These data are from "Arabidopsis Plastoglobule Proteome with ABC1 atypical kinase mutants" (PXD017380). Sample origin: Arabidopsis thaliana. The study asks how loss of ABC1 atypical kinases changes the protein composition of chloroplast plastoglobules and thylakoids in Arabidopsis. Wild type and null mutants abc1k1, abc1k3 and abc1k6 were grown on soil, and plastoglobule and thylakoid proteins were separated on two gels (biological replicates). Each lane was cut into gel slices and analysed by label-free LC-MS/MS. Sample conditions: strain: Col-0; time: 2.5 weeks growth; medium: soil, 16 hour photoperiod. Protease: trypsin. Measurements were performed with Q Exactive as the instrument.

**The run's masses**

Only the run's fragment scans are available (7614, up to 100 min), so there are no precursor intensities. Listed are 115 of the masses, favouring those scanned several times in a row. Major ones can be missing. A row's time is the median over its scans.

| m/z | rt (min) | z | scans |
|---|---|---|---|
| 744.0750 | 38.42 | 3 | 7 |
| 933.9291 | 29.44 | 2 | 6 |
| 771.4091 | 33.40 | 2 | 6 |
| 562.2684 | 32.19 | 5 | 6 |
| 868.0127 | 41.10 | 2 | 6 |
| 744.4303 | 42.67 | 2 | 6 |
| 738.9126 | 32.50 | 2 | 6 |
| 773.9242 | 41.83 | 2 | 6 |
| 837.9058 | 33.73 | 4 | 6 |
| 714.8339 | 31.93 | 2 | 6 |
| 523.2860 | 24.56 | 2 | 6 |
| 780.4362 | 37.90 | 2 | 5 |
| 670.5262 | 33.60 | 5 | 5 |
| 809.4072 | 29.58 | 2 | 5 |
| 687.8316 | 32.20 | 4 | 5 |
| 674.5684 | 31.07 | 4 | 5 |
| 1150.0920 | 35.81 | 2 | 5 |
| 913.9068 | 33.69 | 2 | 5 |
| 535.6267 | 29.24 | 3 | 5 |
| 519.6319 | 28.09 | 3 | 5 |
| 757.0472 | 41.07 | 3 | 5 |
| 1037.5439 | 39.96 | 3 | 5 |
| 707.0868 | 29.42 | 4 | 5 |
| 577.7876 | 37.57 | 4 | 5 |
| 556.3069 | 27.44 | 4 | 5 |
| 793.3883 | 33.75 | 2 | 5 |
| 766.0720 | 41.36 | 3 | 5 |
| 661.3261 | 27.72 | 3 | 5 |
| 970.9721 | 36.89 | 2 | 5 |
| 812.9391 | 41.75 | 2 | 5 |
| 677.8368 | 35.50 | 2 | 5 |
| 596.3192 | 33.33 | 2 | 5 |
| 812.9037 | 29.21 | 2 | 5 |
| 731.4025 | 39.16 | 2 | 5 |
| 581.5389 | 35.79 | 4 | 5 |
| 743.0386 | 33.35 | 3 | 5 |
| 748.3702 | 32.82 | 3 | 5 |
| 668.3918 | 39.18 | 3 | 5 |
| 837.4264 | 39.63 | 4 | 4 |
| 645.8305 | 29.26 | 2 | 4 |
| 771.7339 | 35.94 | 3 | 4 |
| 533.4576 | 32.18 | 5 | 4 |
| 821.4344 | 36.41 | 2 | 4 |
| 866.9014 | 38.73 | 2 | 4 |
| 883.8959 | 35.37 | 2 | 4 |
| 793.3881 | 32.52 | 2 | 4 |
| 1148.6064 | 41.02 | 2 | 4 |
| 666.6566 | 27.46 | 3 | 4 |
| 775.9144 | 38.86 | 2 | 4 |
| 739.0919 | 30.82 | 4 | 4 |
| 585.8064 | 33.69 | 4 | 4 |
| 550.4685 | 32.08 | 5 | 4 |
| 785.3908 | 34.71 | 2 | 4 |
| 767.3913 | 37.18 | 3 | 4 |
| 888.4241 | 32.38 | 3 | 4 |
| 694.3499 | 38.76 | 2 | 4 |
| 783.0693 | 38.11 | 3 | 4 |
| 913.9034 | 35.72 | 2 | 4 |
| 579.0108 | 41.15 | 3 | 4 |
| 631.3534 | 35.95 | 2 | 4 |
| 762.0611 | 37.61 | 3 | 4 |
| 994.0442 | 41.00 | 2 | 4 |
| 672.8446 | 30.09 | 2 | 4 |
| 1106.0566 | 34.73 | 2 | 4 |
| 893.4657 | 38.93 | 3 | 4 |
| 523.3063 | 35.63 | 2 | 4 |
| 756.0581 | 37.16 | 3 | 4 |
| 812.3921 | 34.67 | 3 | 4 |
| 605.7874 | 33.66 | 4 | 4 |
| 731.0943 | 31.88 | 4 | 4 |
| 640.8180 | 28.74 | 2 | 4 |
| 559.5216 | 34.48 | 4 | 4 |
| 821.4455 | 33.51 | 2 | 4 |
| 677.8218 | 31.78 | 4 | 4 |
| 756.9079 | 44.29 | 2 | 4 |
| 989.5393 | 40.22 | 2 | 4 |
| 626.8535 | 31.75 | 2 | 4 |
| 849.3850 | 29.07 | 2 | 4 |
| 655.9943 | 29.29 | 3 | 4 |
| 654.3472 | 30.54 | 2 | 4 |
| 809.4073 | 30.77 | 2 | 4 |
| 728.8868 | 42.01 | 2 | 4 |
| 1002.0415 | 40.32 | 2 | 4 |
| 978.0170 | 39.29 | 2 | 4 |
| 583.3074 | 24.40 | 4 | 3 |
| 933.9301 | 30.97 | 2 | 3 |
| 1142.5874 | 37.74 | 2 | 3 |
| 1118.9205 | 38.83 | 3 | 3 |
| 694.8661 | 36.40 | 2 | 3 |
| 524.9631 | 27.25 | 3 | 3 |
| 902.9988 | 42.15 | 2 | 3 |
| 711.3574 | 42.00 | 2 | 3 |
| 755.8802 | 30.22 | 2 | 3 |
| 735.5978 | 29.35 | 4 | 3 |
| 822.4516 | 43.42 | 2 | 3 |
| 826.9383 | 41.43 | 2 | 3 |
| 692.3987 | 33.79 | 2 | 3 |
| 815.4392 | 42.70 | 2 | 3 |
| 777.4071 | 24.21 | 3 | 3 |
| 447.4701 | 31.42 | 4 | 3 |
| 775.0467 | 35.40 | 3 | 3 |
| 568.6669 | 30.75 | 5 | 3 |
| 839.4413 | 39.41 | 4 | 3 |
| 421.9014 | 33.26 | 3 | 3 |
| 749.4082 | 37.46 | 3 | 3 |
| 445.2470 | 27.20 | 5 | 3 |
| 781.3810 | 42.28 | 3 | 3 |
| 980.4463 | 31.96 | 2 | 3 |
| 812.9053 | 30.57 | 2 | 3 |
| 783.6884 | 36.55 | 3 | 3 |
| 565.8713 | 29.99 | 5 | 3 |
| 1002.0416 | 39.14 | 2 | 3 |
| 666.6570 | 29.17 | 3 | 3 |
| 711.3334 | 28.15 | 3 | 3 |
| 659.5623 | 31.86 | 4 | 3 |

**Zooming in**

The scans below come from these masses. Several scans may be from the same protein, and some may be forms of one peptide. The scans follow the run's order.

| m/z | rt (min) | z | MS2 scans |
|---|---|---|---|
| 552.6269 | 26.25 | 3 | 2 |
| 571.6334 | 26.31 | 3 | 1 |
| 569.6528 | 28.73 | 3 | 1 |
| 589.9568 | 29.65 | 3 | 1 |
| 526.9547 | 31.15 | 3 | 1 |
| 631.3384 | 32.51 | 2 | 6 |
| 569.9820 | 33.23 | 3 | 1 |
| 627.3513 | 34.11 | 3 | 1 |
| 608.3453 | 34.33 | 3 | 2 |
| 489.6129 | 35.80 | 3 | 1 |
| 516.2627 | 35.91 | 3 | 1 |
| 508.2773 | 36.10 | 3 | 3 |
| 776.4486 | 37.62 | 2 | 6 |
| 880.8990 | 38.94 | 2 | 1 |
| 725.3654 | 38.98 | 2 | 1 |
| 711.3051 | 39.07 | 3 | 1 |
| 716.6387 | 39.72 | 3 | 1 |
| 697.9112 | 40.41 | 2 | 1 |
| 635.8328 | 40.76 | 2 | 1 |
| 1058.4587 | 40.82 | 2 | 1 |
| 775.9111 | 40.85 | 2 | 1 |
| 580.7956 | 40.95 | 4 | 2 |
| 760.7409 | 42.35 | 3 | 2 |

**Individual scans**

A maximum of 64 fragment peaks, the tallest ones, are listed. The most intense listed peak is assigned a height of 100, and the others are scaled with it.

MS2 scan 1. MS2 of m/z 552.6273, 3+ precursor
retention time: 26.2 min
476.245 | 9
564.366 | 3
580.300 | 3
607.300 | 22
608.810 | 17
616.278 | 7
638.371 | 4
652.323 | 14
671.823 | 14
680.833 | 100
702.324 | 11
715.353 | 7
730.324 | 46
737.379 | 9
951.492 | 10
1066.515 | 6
Fragment ions: 638.371: y5 | 951.492: y8 | 476.245: y8++ | 1066.515: y9 | 671.823: y11++ | 715.353: y12++
Shortlist:
  ILSYLDPSEPKHEK: 90%
From: Allene oxide synthase, chloroplastic (CYP74A, Q96242)

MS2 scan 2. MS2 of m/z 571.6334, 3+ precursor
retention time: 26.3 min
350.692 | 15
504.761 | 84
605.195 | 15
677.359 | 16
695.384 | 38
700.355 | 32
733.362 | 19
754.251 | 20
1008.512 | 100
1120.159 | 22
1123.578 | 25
Fragment ions: 695.384: y5 | 1008.512: y8 | 504.761: y8++ | 700.355: y11++ | 733.362: internal PSEPK(cam)H
Shortlist:
  ILSYLDPSEPK(cam)HEK: 20%
  ILSYLDPSEPKH(cam)EK: 15%
  something unlisted: 65%
Too few site-determining ions to place the modification firmly.
From: Allene oxide synthase, chloroplastic (CYP74A, Q96242), if the peptide is right

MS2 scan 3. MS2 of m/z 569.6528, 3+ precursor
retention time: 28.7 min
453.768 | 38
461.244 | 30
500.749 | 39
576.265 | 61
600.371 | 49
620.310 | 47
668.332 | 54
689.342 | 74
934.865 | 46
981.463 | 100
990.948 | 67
Fragment ions: 461.244: y4 | 576.265: y5 | 689.342: y6 | 620.310: y11++ | 668.332: y12-NH3++
Shortlist:
  KLLLHGDQILDEANK: 90%
From: Beta-amylase 6 (BAM6, Q8L762)

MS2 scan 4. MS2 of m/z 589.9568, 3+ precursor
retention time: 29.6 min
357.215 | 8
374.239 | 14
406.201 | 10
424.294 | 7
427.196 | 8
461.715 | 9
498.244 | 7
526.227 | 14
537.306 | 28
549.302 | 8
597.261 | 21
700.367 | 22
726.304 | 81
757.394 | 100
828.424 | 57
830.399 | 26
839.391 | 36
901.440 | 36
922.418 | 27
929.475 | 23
Fragment ions: 374.239: y3 | 537.306: y4 | 700.367: y5 | 757.394: y6 | 828.424: y7 | 929.475: y8 | 526.227: b5 | 597.261: b6 | 726.304: b7 | 839.391: b8 | 357.215: y3-NH3 | 406.201: y7-NH3++ | 922.418: b9-H2O | 461.715: b9-H2O++
Shortlist:
  TESHAAELTAGYYNLK: 99%
From: Beta-amylase 6 (BAM6, Q8L762)

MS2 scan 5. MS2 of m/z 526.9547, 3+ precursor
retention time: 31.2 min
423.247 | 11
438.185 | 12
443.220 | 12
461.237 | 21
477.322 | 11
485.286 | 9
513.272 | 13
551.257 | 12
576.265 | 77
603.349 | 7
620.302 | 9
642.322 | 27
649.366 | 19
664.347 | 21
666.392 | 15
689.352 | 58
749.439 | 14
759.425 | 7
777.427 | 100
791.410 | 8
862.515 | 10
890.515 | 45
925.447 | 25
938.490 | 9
Against scan 3, this peptide measures about 128.09 Da lighter. Recurring here: scan 3's y4, y5, y6 and y11++.
Fragment ions: 461.237: y4 | 576.265: y5 | 689.352: y6 | 620.302: y11++ | 477.322: b4 | 649.366: b6 | 777.427: b7 | 890.515: b8 | 443.220: y4-H2O | 759.425: b7-H2O | 862.515: a8
Shortlist:
  LLLHGDQILDEANK: 99%
From: Beta-amylase 6 (BAM6, Q8L762)

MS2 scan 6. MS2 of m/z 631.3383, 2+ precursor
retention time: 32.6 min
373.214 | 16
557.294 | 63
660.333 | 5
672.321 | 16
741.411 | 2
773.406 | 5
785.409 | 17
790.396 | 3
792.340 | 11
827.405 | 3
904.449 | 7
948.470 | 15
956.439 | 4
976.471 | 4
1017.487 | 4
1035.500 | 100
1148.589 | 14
Fragment ions: 373.214: y3 | 557.294: y5 | 672.321: y6 | 785.409: y7 | 948.470: y8 | 1035.500: y9 | 1148.589: y10 | 1017.487: y9-H2O
Shortlist:
  ILSYLDPSEPK: 99%
From: Allene oxide synthase, chloroplastic (CYP74A, Q96242)

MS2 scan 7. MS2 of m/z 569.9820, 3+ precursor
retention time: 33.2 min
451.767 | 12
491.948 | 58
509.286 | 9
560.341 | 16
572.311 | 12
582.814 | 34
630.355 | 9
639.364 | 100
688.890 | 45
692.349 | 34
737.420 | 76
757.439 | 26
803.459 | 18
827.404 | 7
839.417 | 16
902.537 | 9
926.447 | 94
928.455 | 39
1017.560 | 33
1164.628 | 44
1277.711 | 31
Fragment ions: 560.341: y4 | 803.459: y6 | 902.537: y7 | 451.767: y7++ | 1017.560: y8 | 509.286: y8++ | 1164.628: y9 | 582.814: y9++ | 1277.711: y10 | 639.364: y10++ | 688.890: y11++ | 737.420: y12++ | 491.948: y12+++ | 630.355: y10-H2O++ | 572.311: internal PVLFD
Shortlist:
  SFPVLFDVDKVEK(cam)K: 55%
  SFPVLFDVDKVE(cam)KK: 10%
  SFPVLFDVDKVEKK(cam): 5%
  something unlisted: 30%
Too few site-determining ions to place the modification firmly.
From: Allene oxide synthase, chloroplastic (CYP74A, Q96242), if the peptide is right

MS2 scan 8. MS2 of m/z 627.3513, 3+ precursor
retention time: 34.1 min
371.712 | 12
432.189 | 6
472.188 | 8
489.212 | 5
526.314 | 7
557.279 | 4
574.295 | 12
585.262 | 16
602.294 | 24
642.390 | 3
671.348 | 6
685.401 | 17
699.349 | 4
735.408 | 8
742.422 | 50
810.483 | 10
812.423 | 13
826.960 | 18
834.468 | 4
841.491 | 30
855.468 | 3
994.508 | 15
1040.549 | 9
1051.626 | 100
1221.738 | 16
Fragment ions: 685.401: y5 | 742.422: y6 | 371.712: y6++ | 841.491: y7 | 1051.626: y9 | 526.314: y9++ | 1221.738: y11 | 826.960: y15++ | 432.189: internal PGNY | 489.212: internal PGNYG | 602.294: internal PGNYGL
Shortlist:
  NIPGNYGLPIVGPIK(cam)DR: 35%
  something unlisted: 65%
From: Allene oxide synthase, chloroplastic (CYP74A, Q96242), if the peptide is right

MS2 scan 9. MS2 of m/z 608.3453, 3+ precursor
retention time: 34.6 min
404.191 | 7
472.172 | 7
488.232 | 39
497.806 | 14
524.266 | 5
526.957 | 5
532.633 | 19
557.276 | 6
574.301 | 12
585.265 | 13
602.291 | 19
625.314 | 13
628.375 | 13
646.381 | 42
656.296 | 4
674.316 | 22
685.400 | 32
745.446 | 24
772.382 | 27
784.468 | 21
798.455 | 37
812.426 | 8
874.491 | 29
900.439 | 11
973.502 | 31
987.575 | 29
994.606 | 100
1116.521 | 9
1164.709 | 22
Fragment ions: 628.375: y5 | 685.400: y6 | 784.468: y7 | 994.606: y9 | 497.806: y9++ | 1164.709: y11 | 798.455: y15++ | 532.633: y15+++ | 602.291: internal PGNYGL
Shortlist:
  NIPGNYGLPIVGPIKDR: 90%
From: Allene oxide synthase, chloroplastic (CYP74A, Q96242)

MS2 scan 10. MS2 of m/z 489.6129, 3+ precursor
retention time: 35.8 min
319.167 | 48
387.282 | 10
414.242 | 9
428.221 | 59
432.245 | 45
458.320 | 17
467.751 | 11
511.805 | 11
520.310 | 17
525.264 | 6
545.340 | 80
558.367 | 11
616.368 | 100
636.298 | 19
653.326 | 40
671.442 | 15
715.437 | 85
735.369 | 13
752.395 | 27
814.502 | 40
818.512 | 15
Fragment ions: 319.167: y3 | 432.245: y4 | 616.368: y6 | 715.437: y7 | 814.502: y8 | 520.310: y10++ | 525.264: b5 | 653.326: b6 | 752.395: b7 | 511.805: y10-NH3++ | 636.298: b6-NH3 | 735.369: b7-NH3
Shortlist:
  IAENPQVVALLDGK: 99%
From: Allene oxide synthase, chloroplastic (CYP74A, Q96242)

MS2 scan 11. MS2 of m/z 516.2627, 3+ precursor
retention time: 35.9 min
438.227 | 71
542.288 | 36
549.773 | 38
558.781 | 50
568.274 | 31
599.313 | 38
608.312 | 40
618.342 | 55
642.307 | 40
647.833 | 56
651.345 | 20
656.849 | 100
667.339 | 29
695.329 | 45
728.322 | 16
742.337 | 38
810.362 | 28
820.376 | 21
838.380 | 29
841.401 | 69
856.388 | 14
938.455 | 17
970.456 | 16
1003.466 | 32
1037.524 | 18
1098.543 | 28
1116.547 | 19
Fragment ions: 618.342: y5 | 856.388: y7 | 1003.466: y8 | 1116.547: y9 | 558.781: y9++ | 608.312: y10++ | 656.849: y11++ | 438.227: y11+++ | 838.380: y7-H2O | 1098.543: y9-H2O | 549.773: y9-H2O++ | 599.313: y10-H2O++ | 647.833: y11-H2O++ | 695.329: internal PVLFD(al)V
Shortlist:
  SFPVLFDVDKVEK with an aluminium ion in place of three protons (+23.958 Da); the site is not settled: 90%
From: Allene oxide synthase, chloroplastic (CYP74A, Q96242)

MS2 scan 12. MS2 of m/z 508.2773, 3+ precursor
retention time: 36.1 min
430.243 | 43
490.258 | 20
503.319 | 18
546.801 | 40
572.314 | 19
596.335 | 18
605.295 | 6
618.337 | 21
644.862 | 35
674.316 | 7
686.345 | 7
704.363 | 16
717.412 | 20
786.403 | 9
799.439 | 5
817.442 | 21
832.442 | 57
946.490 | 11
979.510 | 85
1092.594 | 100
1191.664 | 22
Compared with scan 11, this peptide measures about 23.96 Da lighter. Shifted by that mass, divided by the ion's charge: that scan's y7 to 832.442, y8 to 979.510, y9 to 1092.594, y9++ to 546.801, y10++ to 596.335.
Fragment ions: 503.319: y4 | 717.412: y6 | 832.442: y7 | 979.510: y8 | 490.258: y8++ | 1092.594: y9 | 546.801: y9++ | 1191.664: y10 | 596.335: y10++ | 644.862: y11++ | 430.243: y11+++
Shortlist:
  SFPVLFDVDKVEK: 99%
From: Allene oxide synthase, chloroplastic (CYP74A, Q96242)

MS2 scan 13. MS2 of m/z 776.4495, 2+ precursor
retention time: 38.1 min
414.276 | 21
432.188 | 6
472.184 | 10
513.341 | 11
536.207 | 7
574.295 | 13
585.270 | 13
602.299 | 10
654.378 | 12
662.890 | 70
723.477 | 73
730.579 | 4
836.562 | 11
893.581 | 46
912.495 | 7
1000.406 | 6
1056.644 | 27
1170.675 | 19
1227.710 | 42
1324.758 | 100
Relative to scan 9, the neutral mass is about 271.13 Da lighter. Shifted by that mass, divided by the ion's charge: scan 9's y6 to 414.276 (y4 here), y7 to 513.341 (y5 here), y9 to 723.477 (y7 here), y11 to 893.581 (y9 here), y15++ to 662.890 (y13++ here).
Fragment ions: 414.276: y4 | 513.341: y5 | 723.477: y7 | 836.562: y8 | 893.581: y9 | 1056.644: y10 | 1170.675: y11 | 1227.710: y12 | 1324.758: y13 | 662.890: y13++ | 654.378: y13-NH3++ | 432.188: internal PGNY
Shortlist:
  NIPGNYGLPIVGPIK: 99%
From: Allene oxide synthase, chloroplastic (CYP74A, Q96242)

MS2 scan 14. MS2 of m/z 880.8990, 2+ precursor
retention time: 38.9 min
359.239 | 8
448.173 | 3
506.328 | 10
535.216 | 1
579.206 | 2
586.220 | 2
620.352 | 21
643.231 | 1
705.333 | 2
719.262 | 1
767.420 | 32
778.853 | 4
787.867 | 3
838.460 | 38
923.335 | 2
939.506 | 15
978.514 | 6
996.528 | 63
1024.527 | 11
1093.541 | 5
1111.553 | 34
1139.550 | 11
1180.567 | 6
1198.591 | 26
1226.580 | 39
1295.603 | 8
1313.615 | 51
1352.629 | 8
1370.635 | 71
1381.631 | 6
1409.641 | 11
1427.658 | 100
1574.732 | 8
Fragment ions: 359.239: y3 | 620.352: y5 | 767.420: y6 | 838.460: y7 | 939.506: y8 | 996.528: y9 | 1111.553: y10 | 1226.580: y11 | 1313.615: y12 | 1370.635: y13 | 1427.658: y14 | 1574.732: y15 | 787.867: y15++ | 535.216: b6 | 923.335: b10 | 978.514: y9-H2O | 1093.541: y10-H2O | 1295.603: y12-H2O | 1352.629: y13-H2O | 1409.641: y14-H2O | 705.333: y14-H2O++
Shortlist:
  ADFGGSS(fo)DGTAFNFLAR: 80%
  ADFGGS(fo)SDGTAFNFLAR: 10%
Too few site-determining ions to place the modification firmly.
From: Allene oxide synthase, chloroplastic (CYP74A, Q96242)

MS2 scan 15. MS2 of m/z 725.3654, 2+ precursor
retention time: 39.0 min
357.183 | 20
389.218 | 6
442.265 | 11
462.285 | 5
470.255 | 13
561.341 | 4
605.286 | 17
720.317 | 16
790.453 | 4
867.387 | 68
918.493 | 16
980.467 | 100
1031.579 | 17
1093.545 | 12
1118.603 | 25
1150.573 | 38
Fragment ions: 389.218: y3 | 605.286: y5 | 720.317: y6 | 867.387: y7 | 980.467: y8 | 1093.545: y9 | 1150.573: y10 | 357.183: b4 | 470.255: b5 | 442.265: a5
Shortlist:
  ADLGIIFDTDVDR: 99%
From: phosphoglucomutase (alpha-D-glucose-1,6-bisphosphate-dependent) (AN1_LOCUS22533, A0A654G1V8)

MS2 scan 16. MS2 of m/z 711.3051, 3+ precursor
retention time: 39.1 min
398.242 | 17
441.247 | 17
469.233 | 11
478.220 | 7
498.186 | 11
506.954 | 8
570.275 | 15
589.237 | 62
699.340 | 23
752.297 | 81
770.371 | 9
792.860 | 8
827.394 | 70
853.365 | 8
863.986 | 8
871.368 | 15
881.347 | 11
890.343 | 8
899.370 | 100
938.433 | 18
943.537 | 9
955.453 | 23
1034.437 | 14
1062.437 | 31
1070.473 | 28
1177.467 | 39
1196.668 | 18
Fragment ions: 441.247: y3 | 699.340: y5 | 770.371: y6 | 827.394: y7 | 955.453: y8 | 1070.473: y9 | 589.237: b4 | 752.297: b5 | 899.370: b6 | 1062.437: b7 | 1177.467: b8 | 938.433: y8-NH3 | 469.233: y8-H2O++ | 881.347: b6-H2O | 1034.437: a7
Shortlist:
  DRW(ox)DYFYDQGAEEFFK: 70%
  something unlisted: 30%
From: Allene oxide synthase, chloroplastic (CYP74A, Q96242), if the peptide is right

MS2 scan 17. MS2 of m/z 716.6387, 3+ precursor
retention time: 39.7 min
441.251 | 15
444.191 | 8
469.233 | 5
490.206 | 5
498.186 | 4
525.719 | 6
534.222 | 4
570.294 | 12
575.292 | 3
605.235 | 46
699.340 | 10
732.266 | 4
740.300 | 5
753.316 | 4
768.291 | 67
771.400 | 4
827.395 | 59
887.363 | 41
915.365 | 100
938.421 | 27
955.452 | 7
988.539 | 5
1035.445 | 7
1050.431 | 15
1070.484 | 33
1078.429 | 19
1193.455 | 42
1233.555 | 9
Fragment ions: 441.251: y3 | 570.294: y4 | 699.340: y5 | 827.395: y7 | 955.452: y8 | 1070.484: y9 | 1233.555: y10 | 490.206: b3 | 605.235: b4 | 768.291: b5 | 915.365: b6 | 1078.429: b7 | 1193.455: b8 | 938.421: y8-NH3 | 740.300: a5 | 1050.431: a7
Shortlist:
  DRW(diox)DYFYDQGAEEFFK: 85%
  something unlisted: 15%
From: Allene oxide synthase, chloroplastic (CYP74A, Q96242)

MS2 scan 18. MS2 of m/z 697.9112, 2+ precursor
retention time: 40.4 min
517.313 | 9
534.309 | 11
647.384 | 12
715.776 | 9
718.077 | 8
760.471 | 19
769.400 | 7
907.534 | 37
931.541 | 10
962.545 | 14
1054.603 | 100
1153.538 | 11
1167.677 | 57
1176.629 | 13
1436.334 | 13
Fragment ions: 534.309: y4 | 647.384: y5 | 760.471: y6 | 907.534: y7 | 1054.603: y8 | 1167.677: y9
Shortlist:
  NLLFFLLK(cam)SSR: 70%
  something unlisted: 30%
From: Allene oxide synthase, chloroplastic (CYP74A, Q96242), if the peptide is right

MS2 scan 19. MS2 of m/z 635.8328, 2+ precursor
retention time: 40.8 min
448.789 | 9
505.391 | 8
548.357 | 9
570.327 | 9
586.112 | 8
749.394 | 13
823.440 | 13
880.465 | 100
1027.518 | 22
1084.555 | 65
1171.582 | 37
Fragment ions: 548.357: y4 | 823.440: y6 | 880.465: y7 | 1027.518: y8 | 1084.555: y9 | 1171.582: y10 | 749.394: y5-NH3
Shortlist:
  VSGFGGW(diox)FLLR: 90%
From: phosphoglucomutase (alpha-D-glucose-1,6-bisphosphate-dependent) (AN1_LOCUS22533, A0A654G1V8)

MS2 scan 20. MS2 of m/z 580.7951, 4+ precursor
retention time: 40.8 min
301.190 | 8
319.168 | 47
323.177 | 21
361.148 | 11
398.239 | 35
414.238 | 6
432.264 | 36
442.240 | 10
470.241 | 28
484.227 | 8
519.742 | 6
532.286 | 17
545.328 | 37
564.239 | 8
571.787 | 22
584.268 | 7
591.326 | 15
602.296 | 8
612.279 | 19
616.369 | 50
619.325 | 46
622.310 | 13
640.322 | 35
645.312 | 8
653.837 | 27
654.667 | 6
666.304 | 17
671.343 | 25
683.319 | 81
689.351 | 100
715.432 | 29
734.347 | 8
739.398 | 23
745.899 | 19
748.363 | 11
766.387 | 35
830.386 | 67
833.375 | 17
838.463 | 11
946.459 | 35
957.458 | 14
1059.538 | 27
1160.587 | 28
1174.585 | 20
Fragment ions: 640.322: y6 | 739.398: y7 | 838.463: y8 | 532.286: y10++ | 653.837: y12++ | 689.351: y13++ | 745.899: y14++ | 361.148: b3 | 612.279: b6 | 683.319: b7 | 830.386: b8 | 622.310: y6-H2O | 1160.587: y11-NH3 | 645.312: y12-NH3++ | 666.304: b7-NH3 | 766.387: b8-CH4SO | 398.239: internal QVVA | 470.241: internal PPGAF
Shortlist:
  VNM(ox)PPGAFIAENPQVVALLDGK with an aluminium ion in place of three protons (+23.958 Da); the site is not settled: 25%
  VNMPP(ox)GAFIAENPQVVALLDGK + an aluminium ion in place of three protons (+23.958 Da) (site open): 15%
  something unlisted: 60%
Too few site-determining ions to place the modification firmly.
From: Allene oxide synthase, chloroplastic (CYP74A, Q96242), if the peptide is right

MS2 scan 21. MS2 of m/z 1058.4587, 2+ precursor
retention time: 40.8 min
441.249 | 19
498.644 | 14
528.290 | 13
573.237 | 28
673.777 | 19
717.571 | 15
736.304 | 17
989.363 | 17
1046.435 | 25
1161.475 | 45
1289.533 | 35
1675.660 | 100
Compared with scan 17, this peptide measures about 31.99 Da lighter. The peaks in common include scan 17's y3. Moved by the same mass: that scan's b4 to 573.237, b5 to 736.304, b7 to 1046.435, b8 to 1161.475.
Fragment ions: 441.249: y3 | 573.237: b4 | 736.304: b5 | 1046.435: b7 | 1161.475: b8 | 1289.533: b9 | 673.777: b10++ | 1675.660: b13
Shortlist:
  DRWDYFYDQGAEEFFK: 90%
From: Allene oxide synthase, chloroplastic (CYP74A, Q96242)

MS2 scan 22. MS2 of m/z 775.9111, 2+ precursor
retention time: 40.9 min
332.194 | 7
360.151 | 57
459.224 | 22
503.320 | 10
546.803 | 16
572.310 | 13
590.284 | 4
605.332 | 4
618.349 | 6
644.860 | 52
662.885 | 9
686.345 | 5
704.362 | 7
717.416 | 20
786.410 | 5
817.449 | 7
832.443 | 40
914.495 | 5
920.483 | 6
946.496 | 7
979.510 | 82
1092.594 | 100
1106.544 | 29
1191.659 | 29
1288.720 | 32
Relative to scan 12, the neutral mass is about 28.00 Da heavier. Recurring here: that scan's y4, y6, y7, y8, y9, y9++, y10 and y11++.
Fragment ions: 503.320: y4 | 618.349: y5 | 717.416: y6 | 832.443: y7 | 979.510: y8 | 1092.594: y9 | 546.803: y9++ | 1191.659: y10 | 1288.720: y11 | 644.860: y11++ | 360.151: b3 | 459.224: b4 | 572.310: b5
Shortlist:
  (fo)-SFPVLFDVDKVEK: 70%
  S(fo)FPVLFDVDKVEK: 20%
Too few site-determining ions to place the modification firmly.
From: Allene oxide synthase, chloroplastic (CYP74A, Q96242)

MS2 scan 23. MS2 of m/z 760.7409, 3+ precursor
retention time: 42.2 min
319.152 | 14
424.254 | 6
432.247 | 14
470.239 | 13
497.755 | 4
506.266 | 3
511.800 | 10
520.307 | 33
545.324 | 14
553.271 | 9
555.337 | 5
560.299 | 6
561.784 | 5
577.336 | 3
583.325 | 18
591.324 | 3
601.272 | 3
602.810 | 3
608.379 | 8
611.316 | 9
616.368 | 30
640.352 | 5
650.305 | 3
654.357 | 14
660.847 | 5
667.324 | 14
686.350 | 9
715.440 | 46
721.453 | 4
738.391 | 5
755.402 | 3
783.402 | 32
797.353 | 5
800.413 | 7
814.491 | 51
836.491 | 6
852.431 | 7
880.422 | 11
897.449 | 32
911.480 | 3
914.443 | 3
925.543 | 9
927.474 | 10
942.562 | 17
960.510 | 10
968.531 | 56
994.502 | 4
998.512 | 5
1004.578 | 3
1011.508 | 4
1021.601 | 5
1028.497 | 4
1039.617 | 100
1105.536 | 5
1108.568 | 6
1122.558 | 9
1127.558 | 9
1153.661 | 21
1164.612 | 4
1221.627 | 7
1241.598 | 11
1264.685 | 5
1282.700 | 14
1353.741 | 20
Relative to scan 10, this peptide measures about 813.38 Da heavier. Shared peaks include that scan's y4, y6, y7 and y10++.
Fragment ions: 432.247: y4 | 545.324: y5 | 616.368: y6 | 715.440: y7 | 942.562: y9 | 1039.617: y10 | 520.307: y10++ | 1153.661: y11 | 577.336: y11++ | 1282.700: y12 | 1353.741: y13 | 968.531: y19++ | 667.324: b7 | 927.474: b9 | 998.512: b10 | 1127.558: b11 | 1241.598: b12 | 925.543: y9-NH3 | 1021.601: y10-H2O | 511.800: y10-NH3++ | 1264.685: y12-H2O | 424.254: internal PQVV | 470.239: internal PPGAF | 583.325: internal PPGAFI | 608.379: internal PQVVAL
Shortlist:
  VNMPPGAFIAENPQVVALLDGK: 99%
From: Allene oxide synthase, chloroplastic (CYP74A, Q96242)

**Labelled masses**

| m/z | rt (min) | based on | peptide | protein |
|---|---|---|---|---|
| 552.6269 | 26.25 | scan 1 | ILSYLDPSEPKHEK | CYP74A |
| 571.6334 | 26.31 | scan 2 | ILSYLDPSEPK(cam)HEK (only a guess) | CYP74A, if the peptide is right |
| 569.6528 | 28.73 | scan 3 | KLLLHGDQILDEANK | BAM6 |
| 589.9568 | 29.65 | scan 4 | TESHAAELTAGYYNLK | BAM6 |
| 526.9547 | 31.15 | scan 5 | LLLHGDQILDEANK | BAM6 |
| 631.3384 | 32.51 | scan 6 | ILSYLDPSEPK | CYP74A |
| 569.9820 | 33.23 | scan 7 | SFPVLFDVDKVEK(cam)K (uncertain) | CYP74A, if the peptide is right |
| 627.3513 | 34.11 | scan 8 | NIPGNYGLPIVGPIK(cam)DR (only a guess) | CYP74A, if the peptide is right |
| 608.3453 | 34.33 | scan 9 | NIPGNYGLPIVGPIKDR | CYP74A |
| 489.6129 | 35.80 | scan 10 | IAENPQVVALLDGK | CYP74A |
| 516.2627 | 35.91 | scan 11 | SFPVLFDVDKVEK with an aluminium ion in place of three protons (+23.958 Da) (unlocalised) | CYP74A |
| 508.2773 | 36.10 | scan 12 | SFPVLFDVDKVEK | CYP74A |
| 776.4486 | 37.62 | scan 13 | NIPGNYGLPIVGPIK | CYP74A |
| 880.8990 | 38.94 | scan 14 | ADFGGSS(fo)DGTAFNFLAR (site uncertain) | CYP74A |
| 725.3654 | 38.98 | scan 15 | ADLGIIFDTDVDR | phosphoglucomutase (alpha-D-glucose-1,6-bisphosphate-dependent) (A0A654G1V8) |
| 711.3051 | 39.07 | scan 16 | DRW(ox)DYFYDQGAEEFFK (uncertain) | CYP74A, if the peptide is right |
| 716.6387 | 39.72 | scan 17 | DRW(diox)DYFYDQGAEEFFK | CYP74A |
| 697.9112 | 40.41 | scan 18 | NLLFFLLK(cam)SSR (uncertain) | CYP74A, if the peptide is right |
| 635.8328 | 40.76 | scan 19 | VSGFGGW(diox)FLLR | phosphoglucomutase (alpha-D-glucose-1,6-bisphosphate-dependent) (A0A654G1V8) |
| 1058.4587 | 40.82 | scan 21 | DRWDYFYDQGAEEFFK | CYP74A |
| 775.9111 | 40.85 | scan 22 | (fo)-SFPVLFDVDKVEK (site uncertain) | CYP74A |
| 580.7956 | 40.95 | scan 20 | VNM(ox)PPGAFIAENPQVVALLDGK with an aluminium ion in place of three protons (+23.958 Da); the site is not settled (only a guess) | CYP74A, if the peptide is right |
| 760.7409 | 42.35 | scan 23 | VNMPPGAFIAENPQVVALLDGK | CYP74A |

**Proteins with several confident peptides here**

- Scans 1, 6, 9, 10, 11, 12, 13, 14, 17, 21, 22 and 23: 9 peptides of Allene oxide synthase, chloroplastic (CYP74A, Q96242). These scans cover residues 56-86, 99-133, 153-166 and 207-223 of its 518 residues. Scans 2, 7, 8, 16, 18 and 20 may belong here too.
- Scans 3, 4 and 5: 3 peptides of Beta-amylase 6 (BAM6, Q8L762). These scans cover residues 336-350 and 372-387 of its 577 residues.
- Scans 15 and 19: 2 peptides of phosphoglucomutase (alpha-D-glucose-1,6-bisphosphate-dependent) (AN1_LOCUS22533, A0A654G1V8). These scans cover residues 352-364 and 555-565 of its 614 residues.